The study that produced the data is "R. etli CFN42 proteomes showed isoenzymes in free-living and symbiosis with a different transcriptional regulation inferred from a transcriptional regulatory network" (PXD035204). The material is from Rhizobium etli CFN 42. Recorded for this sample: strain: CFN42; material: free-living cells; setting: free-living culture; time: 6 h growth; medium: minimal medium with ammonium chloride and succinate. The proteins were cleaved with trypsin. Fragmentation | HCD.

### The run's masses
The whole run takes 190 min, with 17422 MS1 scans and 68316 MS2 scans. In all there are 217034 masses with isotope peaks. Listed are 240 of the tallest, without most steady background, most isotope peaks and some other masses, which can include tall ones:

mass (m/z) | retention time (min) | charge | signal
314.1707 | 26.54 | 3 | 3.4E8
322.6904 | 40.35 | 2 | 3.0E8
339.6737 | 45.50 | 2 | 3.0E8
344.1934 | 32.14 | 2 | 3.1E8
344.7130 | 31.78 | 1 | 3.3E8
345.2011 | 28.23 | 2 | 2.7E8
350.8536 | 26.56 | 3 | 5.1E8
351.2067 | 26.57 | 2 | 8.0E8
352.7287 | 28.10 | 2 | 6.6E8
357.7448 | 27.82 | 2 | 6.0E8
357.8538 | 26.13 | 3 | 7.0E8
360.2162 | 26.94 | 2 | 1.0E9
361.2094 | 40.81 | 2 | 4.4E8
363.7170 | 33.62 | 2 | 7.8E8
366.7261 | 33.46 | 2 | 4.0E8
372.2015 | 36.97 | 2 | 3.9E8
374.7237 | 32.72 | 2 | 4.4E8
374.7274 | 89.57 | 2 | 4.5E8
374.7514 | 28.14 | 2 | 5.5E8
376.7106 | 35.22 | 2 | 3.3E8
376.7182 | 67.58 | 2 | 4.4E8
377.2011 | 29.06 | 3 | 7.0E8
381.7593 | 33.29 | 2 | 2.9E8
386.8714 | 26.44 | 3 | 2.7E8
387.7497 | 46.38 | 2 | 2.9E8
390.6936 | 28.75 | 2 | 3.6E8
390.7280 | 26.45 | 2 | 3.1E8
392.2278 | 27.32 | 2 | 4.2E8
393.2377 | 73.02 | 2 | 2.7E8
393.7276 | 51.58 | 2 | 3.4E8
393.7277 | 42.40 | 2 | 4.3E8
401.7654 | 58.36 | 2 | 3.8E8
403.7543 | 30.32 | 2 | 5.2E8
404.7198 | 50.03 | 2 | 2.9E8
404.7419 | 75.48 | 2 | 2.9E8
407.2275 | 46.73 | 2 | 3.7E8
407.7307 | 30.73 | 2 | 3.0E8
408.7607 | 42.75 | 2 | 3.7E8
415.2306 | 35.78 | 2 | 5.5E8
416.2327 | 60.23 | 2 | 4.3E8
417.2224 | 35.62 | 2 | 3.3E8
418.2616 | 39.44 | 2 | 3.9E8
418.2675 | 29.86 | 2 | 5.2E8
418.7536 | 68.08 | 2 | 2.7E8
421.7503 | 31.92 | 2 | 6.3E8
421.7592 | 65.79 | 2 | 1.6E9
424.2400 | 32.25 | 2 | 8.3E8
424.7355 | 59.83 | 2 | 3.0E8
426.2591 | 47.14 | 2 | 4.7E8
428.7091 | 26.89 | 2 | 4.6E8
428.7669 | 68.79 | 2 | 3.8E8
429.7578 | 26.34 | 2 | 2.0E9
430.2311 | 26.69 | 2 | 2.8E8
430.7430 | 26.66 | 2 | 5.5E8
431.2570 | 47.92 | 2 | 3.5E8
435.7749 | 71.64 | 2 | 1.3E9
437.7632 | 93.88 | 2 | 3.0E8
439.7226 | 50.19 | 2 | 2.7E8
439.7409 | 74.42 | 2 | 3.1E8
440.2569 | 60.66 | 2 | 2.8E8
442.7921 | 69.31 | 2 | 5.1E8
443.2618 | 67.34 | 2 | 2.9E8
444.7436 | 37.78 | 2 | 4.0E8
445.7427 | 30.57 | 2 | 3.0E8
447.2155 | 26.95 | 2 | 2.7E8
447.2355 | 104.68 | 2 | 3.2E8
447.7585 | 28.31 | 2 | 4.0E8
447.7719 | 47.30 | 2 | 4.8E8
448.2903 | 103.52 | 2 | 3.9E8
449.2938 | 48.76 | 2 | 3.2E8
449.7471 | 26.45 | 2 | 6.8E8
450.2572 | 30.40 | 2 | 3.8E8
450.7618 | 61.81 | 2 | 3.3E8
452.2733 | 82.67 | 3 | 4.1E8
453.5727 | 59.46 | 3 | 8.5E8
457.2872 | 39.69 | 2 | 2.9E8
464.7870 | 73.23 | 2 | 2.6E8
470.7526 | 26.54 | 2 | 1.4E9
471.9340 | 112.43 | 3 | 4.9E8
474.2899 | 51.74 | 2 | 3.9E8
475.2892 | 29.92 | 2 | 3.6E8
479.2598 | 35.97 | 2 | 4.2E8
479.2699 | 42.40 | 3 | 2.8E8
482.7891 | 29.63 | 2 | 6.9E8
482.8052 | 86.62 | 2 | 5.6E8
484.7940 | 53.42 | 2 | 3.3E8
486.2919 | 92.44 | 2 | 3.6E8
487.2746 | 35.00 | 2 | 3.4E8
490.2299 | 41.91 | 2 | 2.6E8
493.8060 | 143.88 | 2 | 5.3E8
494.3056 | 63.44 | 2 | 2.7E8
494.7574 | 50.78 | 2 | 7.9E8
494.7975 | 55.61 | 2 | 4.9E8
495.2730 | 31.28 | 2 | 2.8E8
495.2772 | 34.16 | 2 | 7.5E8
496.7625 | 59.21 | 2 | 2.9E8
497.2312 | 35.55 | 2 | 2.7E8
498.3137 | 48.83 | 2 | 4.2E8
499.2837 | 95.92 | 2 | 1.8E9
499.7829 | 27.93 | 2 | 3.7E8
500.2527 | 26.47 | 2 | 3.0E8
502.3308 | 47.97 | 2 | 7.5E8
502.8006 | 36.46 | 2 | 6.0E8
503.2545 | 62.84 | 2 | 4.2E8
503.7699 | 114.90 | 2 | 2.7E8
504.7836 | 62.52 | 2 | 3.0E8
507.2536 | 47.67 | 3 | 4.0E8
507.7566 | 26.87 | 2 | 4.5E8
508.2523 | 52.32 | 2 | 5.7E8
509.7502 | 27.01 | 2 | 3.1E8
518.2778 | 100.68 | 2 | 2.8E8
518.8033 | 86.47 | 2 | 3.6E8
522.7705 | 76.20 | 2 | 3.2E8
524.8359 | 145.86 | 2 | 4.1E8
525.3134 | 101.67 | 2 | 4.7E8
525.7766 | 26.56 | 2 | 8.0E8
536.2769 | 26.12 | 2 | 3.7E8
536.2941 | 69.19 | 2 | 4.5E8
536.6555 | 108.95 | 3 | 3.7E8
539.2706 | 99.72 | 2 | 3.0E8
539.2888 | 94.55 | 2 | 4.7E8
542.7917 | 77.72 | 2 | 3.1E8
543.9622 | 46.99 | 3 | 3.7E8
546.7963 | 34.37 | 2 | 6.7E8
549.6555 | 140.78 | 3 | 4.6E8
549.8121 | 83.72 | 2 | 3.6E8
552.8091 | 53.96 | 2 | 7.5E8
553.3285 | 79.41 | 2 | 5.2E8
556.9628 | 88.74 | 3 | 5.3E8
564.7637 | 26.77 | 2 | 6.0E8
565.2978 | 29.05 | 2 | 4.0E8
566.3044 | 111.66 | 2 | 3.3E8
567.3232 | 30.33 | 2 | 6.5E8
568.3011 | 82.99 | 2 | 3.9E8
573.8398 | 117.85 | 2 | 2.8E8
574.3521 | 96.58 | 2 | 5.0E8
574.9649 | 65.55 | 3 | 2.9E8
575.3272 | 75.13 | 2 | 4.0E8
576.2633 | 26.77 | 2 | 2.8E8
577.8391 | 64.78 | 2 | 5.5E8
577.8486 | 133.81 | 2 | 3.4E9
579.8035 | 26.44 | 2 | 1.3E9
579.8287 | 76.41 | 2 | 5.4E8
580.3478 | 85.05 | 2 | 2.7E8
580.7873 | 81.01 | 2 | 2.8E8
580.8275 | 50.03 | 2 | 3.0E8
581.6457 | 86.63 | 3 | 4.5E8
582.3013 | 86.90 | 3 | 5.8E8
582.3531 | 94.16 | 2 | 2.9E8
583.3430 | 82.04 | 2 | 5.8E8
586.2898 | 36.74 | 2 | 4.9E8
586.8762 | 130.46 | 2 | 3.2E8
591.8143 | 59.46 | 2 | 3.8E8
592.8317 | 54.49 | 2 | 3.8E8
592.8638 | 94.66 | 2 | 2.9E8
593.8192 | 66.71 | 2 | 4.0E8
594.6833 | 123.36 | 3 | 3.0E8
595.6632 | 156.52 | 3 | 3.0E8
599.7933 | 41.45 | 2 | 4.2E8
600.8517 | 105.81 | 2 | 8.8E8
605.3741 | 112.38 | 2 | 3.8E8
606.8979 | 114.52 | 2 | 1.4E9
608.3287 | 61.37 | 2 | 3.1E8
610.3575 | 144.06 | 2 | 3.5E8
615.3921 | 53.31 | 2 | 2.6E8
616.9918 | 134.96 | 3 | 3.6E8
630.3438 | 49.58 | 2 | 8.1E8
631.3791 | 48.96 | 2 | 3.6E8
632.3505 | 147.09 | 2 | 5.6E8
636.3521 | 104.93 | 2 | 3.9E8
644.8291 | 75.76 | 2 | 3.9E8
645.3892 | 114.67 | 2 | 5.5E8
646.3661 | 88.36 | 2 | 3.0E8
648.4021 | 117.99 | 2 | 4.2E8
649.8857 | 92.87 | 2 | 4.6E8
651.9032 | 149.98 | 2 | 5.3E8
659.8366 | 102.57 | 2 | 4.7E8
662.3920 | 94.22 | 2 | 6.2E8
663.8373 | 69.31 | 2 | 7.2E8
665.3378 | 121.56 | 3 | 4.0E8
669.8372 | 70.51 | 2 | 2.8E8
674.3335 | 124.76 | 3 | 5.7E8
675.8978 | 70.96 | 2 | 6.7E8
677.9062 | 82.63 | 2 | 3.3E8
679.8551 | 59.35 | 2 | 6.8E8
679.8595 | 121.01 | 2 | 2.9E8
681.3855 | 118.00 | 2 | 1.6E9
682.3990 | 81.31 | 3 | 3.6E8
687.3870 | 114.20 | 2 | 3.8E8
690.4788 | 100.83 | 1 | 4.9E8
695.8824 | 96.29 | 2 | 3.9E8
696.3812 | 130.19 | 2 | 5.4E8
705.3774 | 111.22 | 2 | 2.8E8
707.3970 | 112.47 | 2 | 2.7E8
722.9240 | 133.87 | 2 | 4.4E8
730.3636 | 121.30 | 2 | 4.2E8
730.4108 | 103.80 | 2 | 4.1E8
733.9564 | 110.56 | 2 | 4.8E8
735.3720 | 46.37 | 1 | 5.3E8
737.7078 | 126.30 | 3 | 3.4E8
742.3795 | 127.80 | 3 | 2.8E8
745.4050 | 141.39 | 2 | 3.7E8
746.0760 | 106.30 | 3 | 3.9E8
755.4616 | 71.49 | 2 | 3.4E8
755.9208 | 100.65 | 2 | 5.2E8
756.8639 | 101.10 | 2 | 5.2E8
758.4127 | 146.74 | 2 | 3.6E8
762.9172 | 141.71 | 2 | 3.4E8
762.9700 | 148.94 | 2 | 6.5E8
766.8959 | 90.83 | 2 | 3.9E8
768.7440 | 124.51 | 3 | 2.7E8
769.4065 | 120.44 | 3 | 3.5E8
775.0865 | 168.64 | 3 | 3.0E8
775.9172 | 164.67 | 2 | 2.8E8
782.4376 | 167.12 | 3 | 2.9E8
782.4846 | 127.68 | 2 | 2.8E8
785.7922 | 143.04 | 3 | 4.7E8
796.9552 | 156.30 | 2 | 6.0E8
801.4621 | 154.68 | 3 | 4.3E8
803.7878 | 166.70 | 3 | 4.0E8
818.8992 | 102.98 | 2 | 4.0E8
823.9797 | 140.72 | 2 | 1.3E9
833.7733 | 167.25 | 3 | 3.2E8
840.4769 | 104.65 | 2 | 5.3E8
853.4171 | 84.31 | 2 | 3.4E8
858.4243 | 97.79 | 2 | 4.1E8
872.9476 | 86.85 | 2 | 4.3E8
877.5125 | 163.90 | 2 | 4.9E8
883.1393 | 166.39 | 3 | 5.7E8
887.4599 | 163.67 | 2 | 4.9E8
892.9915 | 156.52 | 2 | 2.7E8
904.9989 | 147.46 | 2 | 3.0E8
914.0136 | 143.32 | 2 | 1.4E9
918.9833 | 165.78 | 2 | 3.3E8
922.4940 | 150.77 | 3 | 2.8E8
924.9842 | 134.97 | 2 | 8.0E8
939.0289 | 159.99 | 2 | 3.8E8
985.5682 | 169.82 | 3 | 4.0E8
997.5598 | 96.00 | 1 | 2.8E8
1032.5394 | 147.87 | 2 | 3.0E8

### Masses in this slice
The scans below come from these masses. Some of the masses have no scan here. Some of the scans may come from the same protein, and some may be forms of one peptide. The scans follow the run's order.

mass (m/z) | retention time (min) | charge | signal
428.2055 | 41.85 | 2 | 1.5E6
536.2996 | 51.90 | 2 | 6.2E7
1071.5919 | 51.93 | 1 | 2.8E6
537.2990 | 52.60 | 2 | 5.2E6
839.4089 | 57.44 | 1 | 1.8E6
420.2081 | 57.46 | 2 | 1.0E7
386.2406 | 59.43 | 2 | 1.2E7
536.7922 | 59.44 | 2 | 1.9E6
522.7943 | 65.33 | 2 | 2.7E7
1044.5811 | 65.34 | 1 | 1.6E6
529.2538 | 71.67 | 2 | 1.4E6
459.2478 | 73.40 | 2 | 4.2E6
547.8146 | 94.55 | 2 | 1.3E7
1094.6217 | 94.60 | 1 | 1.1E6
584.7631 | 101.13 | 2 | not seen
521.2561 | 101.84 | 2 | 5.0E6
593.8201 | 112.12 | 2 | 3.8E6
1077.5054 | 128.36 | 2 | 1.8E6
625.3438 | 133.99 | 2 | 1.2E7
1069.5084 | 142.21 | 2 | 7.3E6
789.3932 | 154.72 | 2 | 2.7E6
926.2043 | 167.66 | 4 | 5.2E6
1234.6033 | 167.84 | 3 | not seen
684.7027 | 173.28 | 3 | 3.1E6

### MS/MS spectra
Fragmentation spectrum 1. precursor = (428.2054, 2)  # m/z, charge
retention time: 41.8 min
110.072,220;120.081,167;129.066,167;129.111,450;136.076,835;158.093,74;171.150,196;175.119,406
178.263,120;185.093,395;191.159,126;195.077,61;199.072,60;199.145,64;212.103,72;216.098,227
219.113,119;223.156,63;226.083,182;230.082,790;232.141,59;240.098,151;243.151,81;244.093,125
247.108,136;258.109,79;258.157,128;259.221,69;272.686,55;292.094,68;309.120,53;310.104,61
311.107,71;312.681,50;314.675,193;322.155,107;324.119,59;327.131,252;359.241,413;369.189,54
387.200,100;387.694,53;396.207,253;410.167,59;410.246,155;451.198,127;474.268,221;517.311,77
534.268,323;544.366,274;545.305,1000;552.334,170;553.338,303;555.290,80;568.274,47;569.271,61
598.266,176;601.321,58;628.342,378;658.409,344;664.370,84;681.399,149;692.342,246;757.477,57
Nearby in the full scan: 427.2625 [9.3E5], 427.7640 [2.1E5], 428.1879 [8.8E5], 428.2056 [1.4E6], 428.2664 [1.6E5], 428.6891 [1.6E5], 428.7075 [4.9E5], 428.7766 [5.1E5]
Fragment ions: 175.12 = y1 +R | 359.24 = y3 +AL | 474.27 = y4 +D | 545.31 = y5 +A | 692.34 = y6 +M(ox) | 311.11 = b2 +YM(ox) | 158.09 = y1-NH3 | 628.34 = y6-CH4SO | 247.11 = b2-CH4SO | 396.21 = prec-CH4SO++ | 258.11 = internal ADA | 136.08 = imm(Y)
ID: YM(ox)ADALR
Posterior probability: 99%
Also possible: -
From: 3-phosphoshikimate 1-carboxyvinyltransferase (aroA, Q2KBU1)

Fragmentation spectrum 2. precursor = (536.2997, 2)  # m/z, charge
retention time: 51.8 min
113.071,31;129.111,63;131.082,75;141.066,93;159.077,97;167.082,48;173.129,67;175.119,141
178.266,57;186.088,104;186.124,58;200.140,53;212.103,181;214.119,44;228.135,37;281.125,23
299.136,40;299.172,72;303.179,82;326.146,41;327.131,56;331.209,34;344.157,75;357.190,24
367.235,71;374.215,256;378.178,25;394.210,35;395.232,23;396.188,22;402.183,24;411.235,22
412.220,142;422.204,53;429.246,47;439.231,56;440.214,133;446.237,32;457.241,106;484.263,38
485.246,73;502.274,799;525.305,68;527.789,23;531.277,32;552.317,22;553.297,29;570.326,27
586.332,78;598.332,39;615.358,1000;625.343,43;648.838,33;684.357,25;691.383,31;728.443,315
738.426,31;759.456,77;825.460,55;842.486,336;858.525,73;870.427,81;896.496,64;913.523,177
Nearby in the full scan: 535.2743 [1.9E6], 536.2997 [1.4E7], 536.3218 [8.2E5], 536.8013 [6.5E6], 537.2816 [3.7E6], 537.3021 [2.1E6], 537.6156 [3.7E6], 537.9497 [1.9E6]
Fragment ions: 175.12 = y1 +R | 303.18 = y2 +Q | 374.22 = y3 +A | 502.27 = y4 +Q | 615.36 = y5 +I | 728.44 = y6 +L | 842.49 = y7 +N | 913.52 = y8 +A | 159.08 = b2 +GT | 344.16 = b4 +AN | 457.24 = b5 +L | 570.33 = b6 +I | 357.19 = y3-NH3 | 484.26 = y4-H2O | 485.25 = y4-NH3 | 598.33 = y5-NH3 | 825.46 = y7-NH3 | 896.50 = y8-NH3 | 141.07 = b2-H2O | 212.10 = b3-H2O | 326.15 = b4-H2O | 327.13 = b4-NH3 | 439.23 = b5-H2O | 440.21 = b5-NH3 | 552.32 = b6-H2O | 553.30 = b6-NH3 | 131.08 = a2 | 429.25 = a5 | 527.79 = prec-NH3++ | 186.09 = internal AN | 200.14 = internal NL-CO | 228.14 = internal NL | 299.17 = internal ANL
ID: GTANLIQAQR
Posterior probability: 99%
Also possible: -
From: 6-phosphogluconate dehydrogenase, decarboxylating (gnd, Q2K7E1)

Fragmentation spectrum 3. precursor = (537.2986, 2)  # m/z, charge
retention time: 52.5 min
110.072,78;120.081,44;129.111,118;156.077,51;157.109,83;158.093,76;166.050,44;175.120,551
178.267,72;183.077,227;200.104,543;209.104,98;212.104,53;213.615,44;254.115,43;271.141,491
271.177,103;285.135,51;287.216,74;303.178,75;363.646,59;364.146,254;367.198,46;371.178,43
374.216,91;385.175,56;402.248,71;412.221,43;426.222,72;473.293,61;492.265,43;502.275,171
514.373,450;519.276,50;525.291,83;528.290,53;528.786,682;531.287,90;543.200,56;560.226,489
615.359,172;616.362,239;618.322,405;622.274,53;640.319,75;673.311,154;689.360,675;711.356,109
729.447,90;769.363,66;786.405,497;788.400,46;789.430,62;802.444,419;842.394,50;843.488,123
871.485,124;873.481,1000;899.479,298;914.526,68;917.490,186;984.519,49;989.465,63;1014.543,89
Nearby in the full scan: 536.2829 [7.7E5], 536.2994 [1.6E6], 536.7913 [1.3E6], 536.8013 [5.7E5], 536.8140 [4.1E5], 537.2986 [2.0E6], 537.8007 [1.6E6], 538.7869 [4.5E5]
Fragment ions: 175.12 = y1 +R | 514.37 = y4 +ILL | 789.43 = y6 +C(cam)D | 917.49 = y7 +Q | 560.23 = b4 | 673.31 = b5 +I | 899.48 = b7 +LL | 157.11 = y1-H2O | 158.09 = y1-NH3 | 271.18 = y2-NH3 | 543.20 = b4-NH3 | 769.36 = b6-NH3 | 871.49 = a7 | 528.29 = prec-H2O++ | 528.79 = prec-NH3++
ID: RQC(cam)DILLR
Posterior probability: 99%
Also possible: -
From: 2-oxoadipate dioxygenase/decarboxylase (RHE_CH04053, Q2K2Y9)
Looks chimeric with: AQALASEVAGR/2 at m/z 536.79, with 200.10 = b2 | 271.14 = b3 | 303.18 = y3 | 402.25 = y4 | 531.29 = y5 | 618.32 = y6 | 689.36 = y7 | 802.44 = y8 | 873.48 = y9

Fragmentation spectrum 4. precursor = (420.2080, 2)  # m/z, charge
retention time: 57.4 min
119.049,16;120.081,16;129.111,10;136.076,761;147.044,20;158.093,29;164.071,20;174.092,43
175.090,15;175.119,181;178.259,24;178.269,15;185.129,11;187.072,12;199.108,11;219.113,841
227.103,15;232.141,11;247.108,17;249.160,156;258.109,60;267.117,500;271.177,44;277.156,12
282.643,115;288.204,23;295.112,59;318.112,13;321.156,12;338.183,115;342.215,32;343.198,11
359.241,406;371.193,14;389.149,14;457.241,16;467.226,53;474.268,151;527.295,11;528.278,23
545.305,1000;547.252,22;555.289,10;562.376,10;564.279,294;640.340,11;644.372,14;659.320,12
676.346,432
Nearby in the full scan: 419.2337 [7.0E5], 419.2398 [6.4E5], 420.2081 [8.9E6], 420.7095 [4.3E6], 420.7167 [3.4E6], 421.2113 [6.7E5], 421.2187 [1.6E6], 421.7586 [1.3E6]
Against scan 1, this peptide measures about 15.99 Da lighter. The peaks in common include that scan's y1, y3, y4 and y5. Moved by the same mass: scan 1's b2 to 295.11, y6 to 676.35.
Fragment ions: 175.12 = y1 +R | 288.20 = y2 +L | 359.24 = y3 +A | 474.27 = y4 +D | 545.31 = y5 +A | 676.35 = y6 +M | 295.11 = b2 +YM | 158.09 = y1-NH3 | 271.18 = y2-NH3 | 342.22 = y3-NH3 | 457.24 = y4-NH3 | 527.30 = y5-H2O | 528.28 = y5-NH3 | 659.32 = y6-NH3 | 267.12 = a2 | 185.13 = internal AL | 187.07 = internal AD | 258.11 = internal ADA | 318.11 = internal MAD | 371.19 = internal ADAL | 389.15 = internal MADA | 136.08 = imm(Y)
ID: YMADALR
Posterior probability: 99%
Also possible: -
From: 3-phosphoshikimate 1-carboxyvinyltransferase (aroA, Q2KBU1)

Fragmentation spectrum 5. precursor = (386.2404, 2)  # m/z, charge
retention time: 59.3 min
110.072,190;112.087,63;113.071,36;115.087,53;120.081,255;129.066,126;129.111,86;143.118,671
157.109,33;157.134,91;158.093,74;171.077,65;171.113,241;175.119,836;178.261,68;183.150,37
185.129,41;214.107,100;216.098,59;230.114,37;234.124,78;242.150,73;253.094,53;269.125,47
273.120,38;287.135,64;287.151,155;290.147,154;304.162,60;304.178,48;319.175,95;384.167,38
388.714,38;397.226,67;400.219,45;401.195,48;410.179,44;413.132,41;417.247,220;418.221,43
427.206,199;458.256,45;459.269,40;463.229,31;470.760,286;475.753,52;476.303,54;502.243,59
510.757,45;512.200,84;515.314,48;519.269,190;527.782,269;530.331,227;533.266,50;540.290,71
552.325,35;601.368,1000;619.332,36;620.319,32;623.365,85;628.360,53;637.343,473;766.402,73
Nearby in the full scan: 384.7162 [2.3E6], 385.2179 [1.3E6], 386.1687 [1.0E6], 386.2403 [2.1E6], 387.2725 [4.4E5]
Fragment ions: 175.12 = y1 +R | 304.16 = y2 +E | 417.25 = y3 +I | 530.33 = y4 +L | 601.37 = y5 +A | 171.11 = b2 +AV | 242.15 = b3 +A | 157.11 = y1-H2O | 158.09 = y1-NH3 | 287.14 = y2-NH3 | 400.22 = y3-NH3 | 143.12 = a2 | 157.13 = internal AL-CO | 185.13 = internal AL | 112.09 = imm(R-NH3)
ID: AVALIER
Posterior probability: 80%
Also possible: -
From: 2-oxoadipate dioxygenase/decarboxylase (RHE_CH04053, Q2K2Y9), if the peptide is right

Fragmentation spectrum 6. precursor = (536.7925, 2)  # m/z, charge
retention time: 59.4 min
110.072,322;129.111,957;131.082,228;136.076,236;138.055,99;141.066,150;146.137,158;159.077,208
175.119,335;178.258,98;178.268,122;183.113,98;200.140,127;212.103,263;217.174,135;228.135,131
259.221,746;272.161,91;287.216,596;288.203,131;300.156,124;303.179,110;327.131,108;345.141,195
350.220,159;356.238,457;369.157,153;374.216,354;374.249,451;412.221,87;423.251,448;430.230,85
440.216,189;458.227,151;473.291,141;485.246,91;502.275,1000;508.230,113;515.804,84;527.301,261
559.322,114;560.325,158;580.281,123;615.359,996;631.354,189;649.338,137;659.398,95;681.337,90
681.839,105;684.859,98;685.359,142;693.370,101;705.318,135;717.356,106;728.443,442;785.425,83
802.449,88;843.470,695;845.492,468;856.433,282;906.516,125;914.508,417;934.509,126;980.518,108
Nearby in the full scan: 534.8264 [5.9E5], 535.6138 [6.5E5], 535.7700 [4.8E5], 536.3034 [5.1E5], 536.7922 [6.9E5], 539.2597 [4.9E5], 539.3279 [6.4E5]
Relative to scan 2, this peptide measures about 0.99 Da heavier. Shared peaks include scan 2's b2, y1, y2, y3, y4, y5 and y6. Shifted by that mass: that scan's b4 to 345.14, b5 to 458.23, y7 to 843.47, y8 to 914.51.
Fragment ions: 175.12 = y1 +R | 303.18 = y2 +Q | 374.22 = y3 +A | 502.28 = y4 +Q | 615.36 = y5 +I | 728.44 = y6 +L | 843.47 = y7 +N(deam) | 914.51 = y8 +A | 159.08 = b2 +GT | 345.14 = b4 +AN(deam) | 458.23 = b5 +L | 485.25 = y4-NH3 | 141.07 = b2-H2O | 212.10 = b3-H2O | 327.13 = b4-H2O | 440.22 = b5-H2O | 131.08 = a2 | 430.23 = a5 | 300.16 = internal AN(deam)L
ID: GTAN(deam)LIQAQR
Posterior probability: 99%
Also possible: -
From: 6-phosphogluconate dehydrogenase, decarboxylating (gnd, Q2K7E1)

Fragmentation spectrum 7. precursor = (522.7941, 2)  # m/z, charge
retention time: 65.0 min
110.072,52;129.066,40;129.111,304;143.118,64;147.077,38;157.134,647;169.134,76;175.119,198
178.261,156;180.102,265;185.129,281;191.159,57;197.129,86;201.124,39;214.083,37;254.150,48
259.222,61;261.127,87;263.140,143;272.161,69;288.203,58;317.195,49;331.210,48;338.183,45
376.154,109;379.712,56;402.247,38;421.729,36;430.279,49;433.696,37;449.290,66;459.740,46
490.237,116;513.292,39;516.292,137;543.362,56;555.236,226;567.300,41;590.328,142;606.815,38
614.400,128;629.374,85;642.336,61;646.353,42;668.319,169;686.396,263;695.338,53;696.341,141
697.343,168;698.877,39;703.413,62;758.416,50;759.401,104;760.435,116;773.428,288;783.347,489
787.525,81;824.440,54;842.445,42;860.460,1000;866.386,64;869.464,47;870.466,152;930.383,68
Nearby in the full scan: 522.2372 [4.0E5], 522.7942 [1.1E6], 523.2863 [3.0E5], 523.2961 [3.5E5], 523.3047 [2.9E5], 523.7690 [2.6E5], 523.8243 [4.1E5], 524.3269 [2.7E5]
Fragment ions: 175.12 = y1 +R | 288.20 = y2 +I | 402.25 = y3 +N | 516.29 = y4 +N | 629.37 = y5 +L | 686.40 = y6 +G | 773.43 = y7 +S | 860.46 = y8 +S | 185.13 = b2 +AL | 272.16 = b3 +S | 870.47 = b9 | 842.45 = y8-H2O | 421.73 = y8-H2O++ | 254.15 = b3-H2O | 157.13 = a2 | 201.12 = internal LS
ID: ALSSGLNNIR
Posterior probability: 99%
Also possible: -
From: 3-phosphoshikimate 1-carboxyvinyltransferase (aroA, Q2KBU1)
Looks chimeric with: LM(ox)DLGC(cam)YR/2 at m/z 522.24, with 261.13 = b2 | 338.18 = y2 | 376.15 = b3 | 555.24 = y4 | 668.32 = y5 | 783.35 = y6 | 930.38 = y7

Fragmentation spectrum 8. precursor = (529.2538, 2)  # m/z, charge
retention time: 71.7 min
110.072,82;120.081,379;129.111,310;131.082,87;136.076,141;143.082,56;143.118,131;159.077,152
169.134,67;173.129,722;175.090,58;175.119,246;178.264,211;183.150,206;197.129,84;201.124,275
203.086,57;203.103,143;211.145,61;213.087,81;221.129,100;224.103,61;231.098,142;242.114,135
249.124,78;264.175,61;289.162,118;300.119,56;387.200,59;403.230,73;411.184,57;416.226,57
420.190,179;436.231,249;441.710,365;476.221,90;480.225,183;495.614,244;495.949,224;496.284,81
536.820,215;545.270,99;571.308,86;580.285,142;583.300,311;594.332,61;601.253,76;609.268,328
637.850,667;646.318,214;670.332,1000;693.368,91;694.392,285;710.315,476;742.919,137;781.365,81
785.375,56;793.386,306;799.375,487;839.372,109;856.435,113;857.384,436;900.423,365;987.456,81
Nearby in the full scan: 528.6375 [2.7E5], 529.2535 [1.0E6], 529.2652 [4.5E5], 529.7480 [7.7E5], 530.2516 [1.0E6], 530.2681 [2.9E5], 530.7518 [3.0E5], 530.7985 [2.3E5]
Fragment ions: 175.12 = y1 +R | 480.23 = y4 +AM(ox)S | 609.27 = y5 +E | 710.32 = y6 +T | 857.38 = y7 +F | 201.12 = b2 +SL | 416.23 = y4-CH4SO | 545.27 = y5-CH4SO | 646.32 = y6-CH4SO | 793.39 = y7-CH4SO | 839.37 = y7-H2O | 420.19 = y7-H2O++ | 173.13 = a2 | 120.08 = imm(F)
ID: SLFTEAM(ox)SR
Posterior probability: 99%
Also possible: -
From: 2-oxoadipate dioxygenase/decarboxylase (RHE_CH04053, Q2K2Y9)

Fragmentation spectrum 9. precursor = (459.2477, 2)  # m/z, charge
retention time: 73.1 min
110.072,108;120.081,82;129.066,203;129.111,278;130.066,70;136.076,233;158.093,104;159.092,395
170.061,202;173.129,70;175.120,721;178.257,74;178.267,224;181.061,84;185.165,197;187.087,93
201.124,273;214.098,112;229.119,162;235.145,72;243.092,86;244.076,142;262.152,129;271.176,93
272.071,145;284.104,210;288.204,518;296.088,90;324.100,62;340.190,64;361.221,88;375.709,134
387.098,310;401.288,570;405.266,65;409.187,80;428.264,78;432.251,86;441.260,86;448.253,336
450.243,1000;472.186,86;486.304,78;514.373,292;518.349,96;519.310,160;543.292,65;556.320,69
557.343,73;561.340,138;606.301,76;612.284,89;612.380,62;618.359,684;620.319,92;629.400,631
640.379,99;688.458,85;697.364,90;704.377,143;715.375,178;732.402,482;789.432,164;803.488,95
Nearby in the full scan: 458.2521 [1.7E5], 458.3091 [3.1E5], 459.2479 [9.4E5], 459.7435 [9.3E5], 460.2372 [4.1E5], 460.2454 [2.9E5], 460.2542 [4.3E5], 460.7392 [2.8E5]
Against scan 3, this peptide measures about 156.10 Da lighter. Shared peaks include that scan's y1, y4 and y6.
Fragment ions: 175.12 = y1 +R | 288.20 = y2 +L | 401.29 = y3 +L | 514.37 = y4 +I | 629.40 = y5 +D | 789.43 = y6 +C(cam) | 158.09 = y1-NH3 | 271.18 = y2-NH3 | 272.07 = b2-NH3 | 387.10 = b3-NH3 | 612.28 = b5-H2O | 450.24 = prec-H2O++
ID: QC(cam)DILLR
Posterior probability: 99%
Also possible: -
From: 2-oxoadipate dioxygenase/decarboxylase (RHE_CH04053, Q2K2Y9)
Looks chimeric with: WNGLSVSR/2 at m/z 459.74, with 262.15 = y2 | 361.22 = y3 | 448.25 = y4 | 561.34 = y5 | 618.36 = y6 | 732.40 = y7

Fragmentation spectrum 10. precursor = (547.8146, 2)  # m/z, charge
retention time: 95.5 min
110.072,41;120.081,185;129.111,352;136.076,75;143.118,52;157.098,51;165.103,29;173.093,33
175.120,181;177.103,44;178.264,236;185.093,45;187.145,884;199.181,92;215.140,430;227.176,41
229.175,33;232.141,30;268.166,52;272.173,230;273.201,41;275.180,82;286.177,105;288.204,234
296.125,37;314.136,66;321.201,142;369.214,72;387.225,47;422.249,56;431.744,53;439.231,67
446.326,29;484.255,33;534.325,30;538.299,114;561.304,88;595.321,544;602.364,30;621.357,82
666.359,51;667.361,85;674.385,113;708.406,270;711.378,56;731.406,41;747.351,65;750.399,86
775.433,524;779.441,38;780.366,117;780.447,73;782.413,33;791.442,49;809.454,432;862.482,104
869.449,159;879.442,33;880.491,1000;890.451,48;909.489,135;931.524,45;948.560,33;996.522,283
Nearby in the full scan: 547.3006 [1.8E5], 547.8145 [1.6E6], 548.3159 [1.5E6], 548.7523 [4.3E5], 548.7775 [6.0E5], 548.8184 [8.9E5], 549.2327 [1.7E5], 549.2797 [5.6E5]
Fragment ions: 175.12 = y1 +R | 439.23 = y3 +TY | 538.30 = y4 +V | 595.32 = y5 +G | 708.41 = y6 +L | 809.45 = y7 +T | 880.49 = y8 +A | 215.14 = b2 +TL | 286.18 = b3 +A | 387.23 = b4 +T | 791.44 = y7-H2O | 862.48 = y8-H2O | 431.74 = y8-H2O++ | 268.17 = b3-H2O | 369.21 = b4-H2O | 187.15 = a2 | 157.10 = internal GV | 173.09 = internal AT | 136.08 = imm(Y)
ID: TLATLGVTYR
Posterior probability: 99%
Also possible: -
From: 3-phosphoshikimate 1-carboxyvinyltransferase (aroA, Q2KBU1)

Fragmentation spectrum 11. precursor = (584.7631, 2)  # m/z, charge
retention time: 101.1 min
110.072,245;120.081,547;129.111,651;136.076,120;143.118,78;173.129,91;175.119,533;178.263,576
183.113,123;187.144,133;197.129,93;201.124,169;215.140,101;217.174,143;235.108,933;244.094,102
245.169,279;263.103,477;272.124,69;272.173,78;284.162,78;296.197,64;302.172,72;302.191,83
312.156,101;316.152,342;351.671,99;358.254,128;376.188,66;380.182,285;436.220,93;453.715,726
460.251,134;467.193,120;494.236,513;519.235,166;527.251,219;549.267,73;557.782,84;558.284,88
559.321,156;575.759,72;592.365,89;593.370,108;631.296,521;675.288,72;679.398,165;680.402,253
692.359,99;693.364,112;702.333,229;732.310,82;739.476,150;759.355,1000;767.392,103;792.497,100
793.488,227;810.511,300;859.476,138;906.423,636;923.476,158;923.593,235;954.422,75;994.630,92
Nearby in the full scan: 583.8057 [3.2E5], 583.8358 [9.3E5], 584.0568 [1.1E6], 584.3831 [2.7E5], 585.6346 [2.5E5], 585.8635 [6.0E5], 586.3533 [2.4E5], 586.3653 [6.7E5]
Fragment ions: 175.12 = y1 +R | 494.24 = y4 +GFD | 631.30 = y5 +H | 316.15 = y5++ | 702.33 = y6 +A | 351.67 = y6++ | 759.36 = y7 +G | 380.18 = y7++ | 906.42 = y8 +F | 453.72 = y8++ | 527.25 = y9++ +F | 263.10 = b2 +DF | 467.19 = b4 +FG | 675.29 = b6 +AH | 732.31 = b7 +G | 235.11 = a2 | 575.76 = prec-H2O++ | 110.07 = imm(H) | 120.08 = imm(F)
ID: DFFGAHGFDR
Posterior probability: 99%
Also possible: -
From: 6-phosphogluconate dehydrogenase, decarboxylating (gnd, Q2K7E1)

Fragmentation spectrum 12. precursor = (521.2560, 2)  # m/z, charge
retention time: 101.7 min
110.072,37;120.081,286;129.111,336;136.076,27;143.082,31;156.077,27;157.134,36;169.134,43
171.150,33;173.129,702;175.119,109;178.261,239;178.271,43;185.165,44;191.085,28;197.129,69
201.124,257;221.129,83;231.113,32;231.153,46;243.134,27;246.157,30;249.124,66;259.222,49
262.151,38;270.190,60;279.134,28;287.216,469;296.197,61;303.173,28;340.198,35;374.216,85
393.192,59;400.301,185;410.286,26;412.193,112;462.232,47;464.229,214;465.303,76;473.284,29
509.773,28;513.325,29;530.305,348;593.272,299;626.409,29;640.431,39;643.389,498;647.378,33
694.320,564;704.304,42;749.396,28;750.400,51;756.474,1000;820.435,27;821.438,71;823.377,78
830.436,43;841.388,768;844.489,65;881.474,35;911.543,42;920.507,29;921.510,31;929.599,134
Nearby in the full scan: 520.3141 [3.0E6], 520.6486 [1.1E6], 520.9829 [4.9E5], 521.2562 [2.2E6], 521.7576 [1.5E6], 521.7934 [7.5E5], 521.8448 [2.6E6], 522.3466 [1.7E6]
Against scan 8, the neutral mass is about 16.00 Da lighter. Shared peaks include scan 8's b2 and y1. Shifted by that mass: scan 8's y4 to 464.23, y5 to 593.27, y6 to 694.32, y7 to 841.39.
Fragment ions: 175.12 = y1 +R | 262.15 = y2 +S | 393.19 = y3 +M | 464.23 = y4 +A | 593.27 = y5 +E | 694.32 = y6 +T | 841.39 = y7 +F | 201.12 = b2 +SL | 823.38 = y7-H2O | 412.19 = y7-H2O++ | 173.13 = a2 | 221.13 = internal FT-CO | 231.11 = internal FT-H2O | 249.12 = internal FT | 120.08 = imm(F)
ID: SLFTEAMSR
Posterior probability: 99%
Also possible: -
From: 2-oxoadipate dioxygenase/decarboxylase (RHE_CH04053, Q2K2Y9)

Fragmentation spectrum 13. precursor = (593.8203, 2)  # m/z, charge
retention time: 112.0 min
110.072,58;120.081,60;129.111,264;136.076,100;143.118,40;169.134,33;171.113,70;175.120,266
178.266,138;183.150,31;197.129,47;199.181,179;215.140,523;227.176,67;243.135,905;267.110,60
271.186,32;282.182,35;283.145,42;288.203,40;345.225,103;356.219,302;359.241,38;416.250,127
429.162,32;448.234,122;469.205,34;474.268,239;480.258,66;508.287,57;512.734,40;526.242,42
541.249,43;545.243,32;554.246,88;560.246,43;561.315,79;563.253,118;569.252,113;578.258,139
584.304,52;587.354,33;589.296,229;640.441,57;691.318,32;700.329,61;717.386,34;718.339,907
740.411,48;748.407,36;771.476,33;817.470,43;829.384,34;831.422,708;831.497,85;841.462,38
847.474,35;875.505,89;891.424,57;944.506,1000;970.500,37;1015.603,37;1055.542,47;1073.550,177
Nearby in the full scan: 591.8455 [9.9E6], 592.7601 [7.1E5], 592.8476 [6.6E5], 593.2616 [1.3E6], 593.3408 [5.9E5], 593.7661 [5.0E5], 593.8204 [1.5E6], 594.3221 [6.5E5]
Fragment ions: 175.12 = y1 +R | 288.20 = y2 +L | 345.23 = y3 +G | 474.27 = y4 +E | 589.30 = y5 +D | 718.34 = y6 +E | 831.42 = y7 +I | 944.51 = y8 +L | 1073.55 = y9 +E | 243.14 = b2 +LE | 356.22 = b3 +L | 700.33 = y6-H2O | 1055.54 = y9-H2O | 215.14 = a2 | 143.12 = internal GL-CO | 171.11 = internal GL | 199.18 = internal LI-CO | 227.18 = internal LI
ID: LELIEDEGLR
Posterior probability: 99%
Also possible: -
From: 2-oxoadipate dioxygenase/decarboxylase (RHE_CH04053, Q2K2Y9)

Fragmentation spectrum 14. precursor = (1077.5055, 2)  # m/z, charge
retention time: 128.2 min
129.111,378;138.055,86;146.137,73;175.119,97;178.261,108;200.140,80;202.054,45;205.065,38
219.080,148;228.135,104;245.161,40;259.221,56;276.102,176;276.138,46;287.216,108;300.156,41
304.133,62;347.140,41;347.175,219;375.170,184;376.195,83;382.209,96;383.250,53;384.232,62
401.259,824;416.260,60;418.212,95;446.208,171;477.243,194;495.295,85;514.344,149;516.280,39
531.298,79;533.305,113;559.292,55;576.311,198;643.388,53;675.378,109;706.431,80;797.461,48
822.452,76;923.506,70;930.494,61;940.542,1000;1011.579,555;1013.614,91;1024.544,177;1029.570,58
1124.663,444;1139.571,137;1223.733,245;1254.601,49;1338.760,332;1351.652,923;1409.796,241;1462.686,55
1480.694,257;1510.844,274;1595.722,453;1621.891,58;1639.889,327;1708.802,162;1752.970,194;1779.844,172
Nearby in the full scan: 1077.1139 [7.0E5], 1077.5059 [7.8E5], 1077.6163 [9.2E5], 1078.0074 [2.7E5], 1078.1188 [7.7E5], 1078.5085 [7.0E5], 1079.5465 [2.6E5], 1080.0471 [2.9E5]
Fragment ions: 175.12 = y1 +R | 376.20 = y4 +GSG | 477.24 = y5 +T | 576.31 = y6 +V | 675.38 = y7 +V | 822.45 = y8 +F | 1024.54 = y10 +TT | 1139.57 = y11 +D | 1254.60 = y12 +D | 1351.65 = y13 +P | 1480.69 = y14 +E | 1595.72 = y15 +D | 1708.80 = y16 +I | 1779.84 = y17 +A | 219.08 = b2 +AM(ox) | 276.10 = b3 +G | 375.17 = b4 +V | 446.21 = b5 +A | 559.29 = b6 +I | 1462.69 = y14-H2O | 382.21 = b5-CH4SO | 495.30 = b6-CH4SO | 347.18 = a4 | 418.21 = a5 | 531.30 = a6 | 228.14 = internal GVA | 300.16 = internal AID | 304.13 = internal M(ox)GV
ID: AM(ox)GVAIDEPDDTTFVVTGSGR
Posterior probability: 99%
Also possible: -
From: 3-phosphoshikimate 1-carboxyvinyltransferase (aroA, Q2KBU1)

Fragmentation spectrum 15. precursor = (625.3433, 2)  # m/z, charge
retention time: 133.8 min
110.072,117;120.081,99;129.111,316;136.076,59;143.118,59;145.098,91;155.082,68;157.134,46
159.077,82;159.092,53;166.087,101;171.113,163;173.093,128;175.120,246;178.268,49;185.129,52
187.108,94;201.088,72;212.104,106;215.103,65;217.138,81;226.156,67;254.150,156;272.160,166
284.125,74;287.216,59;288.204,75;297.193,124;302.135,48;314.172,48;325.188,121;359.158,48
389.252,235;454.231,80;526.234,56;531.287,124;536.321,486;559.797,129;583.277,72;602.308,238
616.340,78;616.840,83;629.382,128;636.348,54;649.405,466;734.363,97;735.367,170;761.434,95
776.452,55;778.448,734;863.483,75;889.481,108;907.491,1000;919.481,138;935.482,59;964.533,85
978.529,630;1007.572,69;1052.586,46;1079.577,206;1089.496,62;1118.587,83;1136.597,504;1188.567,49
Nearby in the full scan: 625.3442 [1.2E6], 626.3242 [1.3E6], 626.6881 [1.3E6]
Fragment ions: 175.12 = y1 +R | 288.20 = y2 +I | 389.25 = y3 +T | 536.32 = y4 +F | 649.41 = y5 +L | 778.45 = y6 +E | 907.49 = y7 +E | 978.53 = y8 +A | 1079.58 = y9 +T | 1136.60 = y10 +G | 171.11 = b2 +LG | 272.16 = b3 +T | 889.48 = y7-H2O | 531.29 = y9-H2O++ | 1118.59 = y10-H2O | 559.80 = y10-H2O++ | 254.15 = b3-H2O | 325.19 = b4-H2O | 454.23 = b5-H2O | 583.28 = b6-H2O | 143.12 = a2 | 616.34 = prec-H2O++ | 145.10 = internal TA-CO | 155.08 = internal TA-H2O | 159.08 = internal GT | 173.09 = internal TA | 201.09 = internal AE | 284.13 = internal TAE-H2O | 302.14 = internal TAE | 359.16 = internal GTAE | 120.08 = imm(F) | 616.84 = prec-H2O++ M+1
ID: LGTAEELFTIR
Posterior probability: 99%
Also possible: -
From: 2-oxoadipate dioxygenase/decarboxylase (RHE_CH04053, Q2K2Y9)

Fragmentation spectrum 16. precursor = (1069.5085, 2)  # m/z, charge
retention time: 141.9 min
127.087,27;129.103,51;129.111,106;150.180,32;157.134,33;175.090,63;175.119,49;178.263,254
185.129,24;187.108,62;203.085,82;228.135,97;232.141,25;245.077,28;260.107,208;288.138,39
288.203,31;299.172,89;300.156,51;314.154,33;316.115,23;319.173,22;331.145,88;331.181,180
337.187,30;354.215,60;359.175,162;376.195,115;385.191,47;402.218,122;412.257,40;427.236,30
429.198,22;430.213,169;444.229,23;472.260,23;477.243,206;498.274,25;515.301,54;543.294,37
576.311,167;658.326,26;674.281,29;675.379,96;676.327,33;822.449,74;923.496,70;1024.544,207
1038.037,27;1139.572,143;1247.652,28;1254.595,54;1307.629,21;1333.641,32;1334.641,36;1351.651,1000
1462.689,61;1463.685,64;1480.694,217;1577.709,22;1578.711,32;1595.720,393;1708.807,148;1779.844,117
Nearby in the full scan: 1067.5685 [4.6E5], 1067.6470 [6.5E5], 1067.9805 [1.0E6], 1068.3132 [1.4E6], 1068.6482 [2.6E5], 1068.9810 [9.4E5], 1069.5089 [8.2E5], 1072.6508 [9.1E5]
Against scan 14, this peptide measures about 15.99 Da lighter. Shared peaks include scan 14's y10, y11, y12, y13, y14, y15, y16 and y17. Shifted by that mass: that scan's b2 to 203.09, b3 to 260.11, b4 to 359.18, b5 to 430.21, b6 to 543.29.
Fragment ions: 175.12 = y1 +R | 232.14 = y2 +G | 319.17 = y3 +S | 376.20 = y4 +G | 477.24 = y5 +T | 576.31 = y6 +V | 675.38 = y7 +V | 822.45 = y8 +F | 923.50 = y9 +T | 1024.54 = y10 +T | 1139.57 = y11 +D | 1254.60 = y12 +D | 1351.65 = y13 +P | 676.33 = y13++ | 1480.69 = y14 +E | 1595.72 = y15 +D | 1708.81 = y16 +I | 1779.84 = y17 +A | 203.09 = b2 +AM | 260.11 = b3 +G | 359.18 = b4 +V | 430.21 = b5 +A | 543.29 = b6 +I | 658.33 = b7 +D | 1333.64 = y13-H2O | 1462.69 = y14-H2O | 1577.71 = y15-H2O | 175.09 = a2 | 331.18 = a4 | 402.22 = a5 | 515.30 = a6 | 157.13 = internal AI-CO | 185.13 = internal AI | 228.14 = internal GVA | 245.08 = internal DE | 288.14 = internal MGV | 300.16 = internal AID | 429.20 = internal AIDE | 1334.64 = y13-H2O M+1 | 1463.69 = y14-H2O M+1 | 1578.71 = y15-H2O M+1
ID: AMGVAIDEPDDTTFVVTGSGR
Posterior probability: 99%
Also possible: -
From: 3-phosphoshikimate 1-carboxyvinyltransferase (aroA, Q2KBU1)

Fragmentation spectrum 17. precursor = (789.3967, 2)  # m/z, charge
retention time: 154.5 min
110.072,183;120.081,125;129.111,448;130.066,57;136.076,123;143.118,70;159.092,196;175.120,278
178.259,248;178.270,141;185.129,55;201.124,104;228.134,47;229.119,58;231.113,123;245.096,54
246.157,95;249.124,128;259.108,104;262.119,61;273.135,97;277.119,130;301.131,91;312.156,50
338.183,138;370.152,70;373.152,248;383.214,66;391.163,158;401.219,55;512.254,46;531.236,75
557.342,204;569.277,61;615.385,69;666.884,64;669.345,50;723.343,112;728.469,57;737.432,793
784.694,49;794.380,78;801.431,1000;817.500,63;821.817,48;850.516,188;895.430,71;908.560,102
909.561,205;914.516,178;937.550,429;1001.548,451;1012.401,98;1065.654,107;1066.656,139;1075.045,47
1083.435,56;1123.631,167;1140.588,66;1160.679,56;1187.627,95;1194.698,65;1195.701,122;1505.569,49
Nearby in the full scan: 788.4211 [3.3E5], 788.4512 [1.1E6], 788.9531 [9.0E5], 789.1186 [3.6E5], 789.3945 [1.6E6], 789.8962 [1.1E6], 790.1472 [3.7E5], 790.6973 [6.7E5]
Fragment ions: 175.12 = y1 +R | 246.16 = y2 +A | 557.34 = y5 +PTI | 801.43 = y7 +PM(ox) | 401.22 = y7++ | 914.52 = y8 +L | 1001.55 = y9 +S | 1187.63 = y10 +W | 277.12 = b2 +EF | 391.16 = b3 +N | 737.43 = y7-CH4SO | 850.52 = y8-CH4SO | 937.55 = y9-CH4SO | 1123.63 = y10-CH4SO | 259.11 = b2-H2O | 373.15 = b3-H2O | 249.12 = a2 | 120.08 = imm(F) | 159.09 = imm(W)
ID: EFNWSLPM(ox)PTIAR
Posterior probability: 99%
Also possible: -
From: 6-phosphogluconate dehydrogenase, decarboxylating (gnd, Q2K7E1)

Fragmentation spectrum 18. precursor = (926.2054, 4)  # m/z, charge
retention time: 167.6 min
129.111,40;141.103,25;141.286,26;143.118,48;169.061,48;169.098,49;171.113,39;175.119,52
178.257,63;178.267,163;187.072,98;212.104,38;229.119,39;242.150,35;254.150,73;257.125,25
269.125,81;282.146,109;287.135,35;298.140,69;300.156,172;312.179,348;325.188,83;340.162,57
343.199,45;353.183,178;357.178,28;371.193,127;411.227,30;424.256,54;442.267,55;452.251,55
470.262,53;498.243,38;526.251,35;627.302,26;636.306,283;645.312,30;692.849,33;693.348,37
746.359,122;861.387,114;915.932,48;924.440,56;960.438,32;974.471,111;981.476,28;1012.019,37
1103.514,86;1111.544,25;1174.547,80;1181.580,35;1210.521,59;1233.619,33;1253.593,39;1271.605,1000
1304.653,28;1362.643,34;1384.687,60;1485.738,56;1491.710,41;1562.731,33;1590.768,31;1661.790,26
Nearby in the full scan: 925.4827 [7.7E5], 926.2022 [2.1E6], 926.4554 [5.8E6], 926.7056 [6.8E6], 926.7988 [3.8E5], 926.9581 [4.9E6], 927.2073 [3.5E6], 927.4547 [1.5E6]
Fragment ions: 175.12 = y1 +R | 312.18 = y2 +H | 498.24 = y4 +AD | 645.31 = y5 +F | 746.36 = y6 +T | 861.39 = y7 +D | 974.47 = y8 +I | 1103.51 = y9 +E | 1174.55 = y10 +A | 1271.61 = y11 +P | 636.31 = y11++ | 1384.69 = y12 +L | 692.85 = y12++ | 1485.74 = y13 +T | 1012.02 = y19++ | 1181.58 = y22++ +HSD | 187.07 = b2 +EG | 300.16 = b3 +L | 371.19 = b4 +A | 470.26 = b5 +V | 924.44 = b18++ | 627.30 = y5-H2O | 1253.59 = y11-H2O | 169.06 = b2-H2O | 282.15 = b3-H2O | 353.18 = b4-H2O | 452.25 = b5-H2O | 343.20 = a4 | 442.27 = a5 | 141.10 = internal PA-CO | 143.12 = internal GL-CO | 169.10 = internal PA | 171.11 = internal GL | 229.12 = internal VE | 242.15 = internal GLA | 257.13 = internal AGQ | 269.13 = internal GQT-H2O | 287.14 = internal GQT | 298.14 = internal PAE | 411.23 = internal LPAE | 526.25 = internal PAEID | 693.35 = y12++ M+1
ID: EGLAVEEGDDLIVHSDPALAGQTLPAEIDTFADHR
Posterior probability: 99%
Also possible: -
From: 3-phosphoshikimate 1-carboxyvinyltransferase (aroA, Q2KBU1)

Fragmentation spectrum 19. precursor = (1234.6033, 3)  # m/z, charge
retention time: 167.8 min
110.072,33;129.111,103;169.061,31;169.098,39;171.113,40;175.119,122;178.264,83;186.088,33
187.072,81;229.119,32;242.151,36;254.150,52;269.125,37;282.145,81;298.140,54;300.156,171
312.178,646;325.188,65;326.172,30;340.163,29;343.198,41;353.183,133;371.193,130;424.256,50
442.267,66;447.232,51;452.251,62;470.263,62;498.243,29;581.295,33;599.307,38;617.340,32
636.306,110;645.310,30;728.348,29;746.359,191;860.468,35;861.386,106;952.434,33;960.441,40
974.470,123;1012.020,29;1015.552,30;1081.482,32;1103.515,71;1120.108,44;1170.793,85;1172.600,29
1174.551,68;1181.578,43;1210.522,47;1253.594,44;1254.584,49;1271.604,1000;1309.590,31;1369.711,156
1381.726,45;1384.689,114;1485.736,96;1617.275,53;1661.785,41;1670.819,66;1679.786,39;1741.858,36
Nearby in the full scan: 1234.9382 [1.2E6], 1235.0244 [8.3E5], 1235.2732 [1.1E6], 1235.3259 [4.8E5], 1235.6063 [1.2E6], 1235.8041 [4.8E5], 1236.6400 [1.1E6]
Same neutral mass as scan 18, in a different charge state and at about the same time. Shared peaks include that scan's y9, y10, y11, y11++, y12, y13, y19++ and y22++.
Fragment ions: 175.12 = y1 +R | 312.18 = y2 +H | 498.24 = y4 +AD | 645.31 = y5 +F | 746.36 = y6 +T | 861.39 = y7 +D | 974.47 = y8 +I | 1103.52 = y9 +E | 1174.55 = y10 +A | 1271.60 = y11 +P | 636.31 = y11++ | 1384.69 = y12 +L | 1485.74 = y13 +T | 1670.82 = y15 +GQ | 1741.86 = y16 +A | 1012.02 = y19++ +PAL | 1181.58 = y22++ +HSD | 187.07 = b2 +EG | 300.16 = b3 +L | 371.19 = b4 +A | 470.26 = b5 +V | 599.31 = b6 +E | 728.35 = b7 +E | 1679.79 = b16 | 1253.59 = y11-H2O | 1254.58 = y11-NH3 | 169.06 = b2-H2O | 282.15 = b3-H2O | 353.18 = b4-H2O | 452.25 = b5-H2O | 581.30 = b6-H2O | 343.20 = a4 | 442.27 = a5 | 169.10 = internal PA | 171.11 = internal GL | 186.09 = internal GQ | 229.12 = internal VE | 242.15 = internal GLA | 298.14 = internal PAE | 110.07 = imm(H)
ID: EGLAVEEGDDLIVHSDPALAGQTLPAEIDTFADHR
Posterior probability: 99%
Also possible: -
From: 3-phosphoshikimate 1-carboxyvinyltransferase (aroA, Q2KBU1)

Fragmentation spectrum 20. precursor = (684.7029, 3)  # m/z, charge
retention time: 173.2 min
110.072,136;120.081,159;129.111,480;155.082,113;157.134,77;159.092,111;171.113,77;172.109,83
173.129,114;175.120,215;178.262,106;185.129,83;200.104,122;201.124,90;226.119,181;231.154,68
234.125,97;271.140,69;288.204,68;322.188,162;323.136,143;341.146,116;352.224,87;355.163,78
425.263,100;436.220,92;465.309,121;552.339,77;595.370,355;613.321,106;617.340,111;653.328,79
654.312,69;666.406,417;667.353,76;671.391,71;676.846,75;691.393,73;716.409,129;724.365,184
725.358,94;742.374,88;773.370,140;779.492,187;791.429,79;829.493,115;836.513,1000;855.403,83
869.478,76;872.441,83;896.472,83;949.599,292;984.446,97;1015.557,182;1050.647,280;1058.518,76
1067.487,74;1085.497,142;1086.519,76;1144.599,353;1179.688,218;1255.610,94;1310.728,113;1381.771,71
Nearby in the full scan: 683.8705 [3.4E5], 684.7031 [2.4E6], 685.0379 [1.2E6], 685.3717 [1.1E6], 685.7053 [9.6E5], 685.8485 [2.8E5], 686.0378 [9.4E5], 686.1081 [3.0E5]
Fragment ions: 175.12 = y1 +R | 288.20 = y2 +L | 425.26 = y3 +H | 595.37 = y5 +GL | 666.41 = y6 +A | 779.49 = y7 +L | 836.51 = y8 +G | 949.60 = y9 +L | 1050.65 = y10 +T | 1179.69 = y11 +E | 1310.73 = y12 +M | 1381.77 = y13 +A | 691.39 = y13++ | 791.43 = y15++ +EA | 200.10 = b2 +QA | 271.14 = b3 +A | 742.37 = b8 | 341.15 = b4-NH3 | 653.33 = b7-H2O | 654.31 = b7-NH3 | 724.37 = b8-H2O | 855.40 = b9-H2O | 984.45 = b10-H2O | 1085.50 = b11-H2O | 1255.61 = b13-H2O | 172.11 = a2 | 157.13 = internal LA-CO | 171.11 = internal LG | 173.13 = internal SL-CO | 185.13 = internal LA | 201.12 = internal SL | 110.07 = imm(H)
ID: QAASLEAAMETLGLAGLHLR
Posterior probability: 99%
Also possible: -
From: 2-oxoadipate dioxygenase/decarboxylase (RHE_CH04053, Q2K2Y9)

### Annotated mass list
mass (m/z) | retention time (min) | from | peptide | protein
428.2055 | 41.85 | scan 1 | YM(ox)ADALR | aroA
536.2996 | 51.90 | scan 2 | GTANLIQAQR | gnd
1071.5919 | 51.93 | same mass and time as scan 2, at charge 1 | GTANLIQAQR | gnd
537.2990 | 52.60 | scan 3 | RQC(cam)DILLR | 2-oxoadipate dioxygenase/decarboxylase (Q2K2Y9)
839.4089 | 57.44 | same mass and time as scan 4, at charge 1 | YMADALR | aroA
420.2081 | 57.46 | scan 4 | YMADALR | aroA
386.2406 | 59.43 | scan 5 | AVALIER (uncertain) | 2-oxoadipate dioxygenase/decarboxylase (Q2K2Y9), if the peptide is right
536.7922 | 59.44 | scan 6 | GTAN(deam)LIQAQR | gnd
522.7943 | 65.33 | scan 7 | ALSSGLNNIR | aroA
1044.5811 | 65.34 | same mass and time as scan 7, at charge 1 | ALSSGLNNIR | aroA
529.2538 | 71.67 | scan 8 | SLFTEAM(ox)SR | 2-oxoadipate dioxygenase/decarboxylase (Q2K2Y9)
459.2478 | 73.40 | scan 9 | QC(cam)DILLR | 2-oxoadipate dioxygenase/decarboxylase (Q2K2Y9)
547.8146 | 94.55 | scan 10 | TLATLGVTYR | aroA
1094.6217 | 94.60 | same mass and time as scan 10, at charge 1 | TLATLGVTYR | aroA
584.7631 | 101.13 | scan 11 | DFFGAHGFDR | gnd
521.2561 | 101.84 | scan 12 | SLFTEAMSR | 2-oxoadipate dioxygenase/decarboxylase (Q2K2Y9)
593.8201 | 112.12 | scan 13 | LELIEDEGLR | 2-oxoadipate dioxygenase/decarboxylase (Q2K2Y9)
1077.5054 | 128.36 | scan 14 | AM(ox)GVAIDEPDDTTFVVTGSGR | aroA
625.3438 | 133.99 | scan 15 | LGTAEELFTIR | 2-oxoadipate dioxygenase/decarboxylase (Q2K2Y9)
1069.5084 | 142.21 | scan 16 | AMGVAIDEPDDTTFVVTGSGR | aroA
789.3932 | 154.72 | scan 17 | EFNWSLPM(ox)PTIAR | gnd
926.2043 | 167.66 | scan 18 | EGLAVEEGDDLIVHSDPALAGQTLPAEIDTFADHR | aroA
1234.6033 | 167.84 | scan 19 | EGLAVEEGDDLIVHSDPALAGQTLPAEIDTFADHR | aroA
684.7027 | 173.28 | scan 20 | QAASLEAAMETLGLAGLHLR | 2-oxoadipate dioxygenase/decarboxylase (Q2K2Y9)

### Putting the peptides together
- Scans 1, 4, 7, 10, 14, 16, 18 and 19: 5 peptides of 3-phosphoshikimate 1-carboxyvinyltransferase (aroA, Q2KBU1). These scans cover residues 56-83, 331-375 and 408-417 of its 420 residues.
- Scans 2, 6, 11 and 17: 3 peptides of 6-phosphogluconate dehydrogenase, decarboxylating (gnd, Q2K7E1). These scans cover residues 356-368 and 446-465 of its 483 residues.
- Scans 3, 8, 9, 12, 13, 15 and 20: 6 peptides of 2-oxoadipate dioxygenase/decarboxylase (RHE_CH04053, Q2K2Y9). These scans cover residues 13-21, 74-84, 134-143, 257-264 and 448-467 of its 470 residues. Scan 5 may belong here too.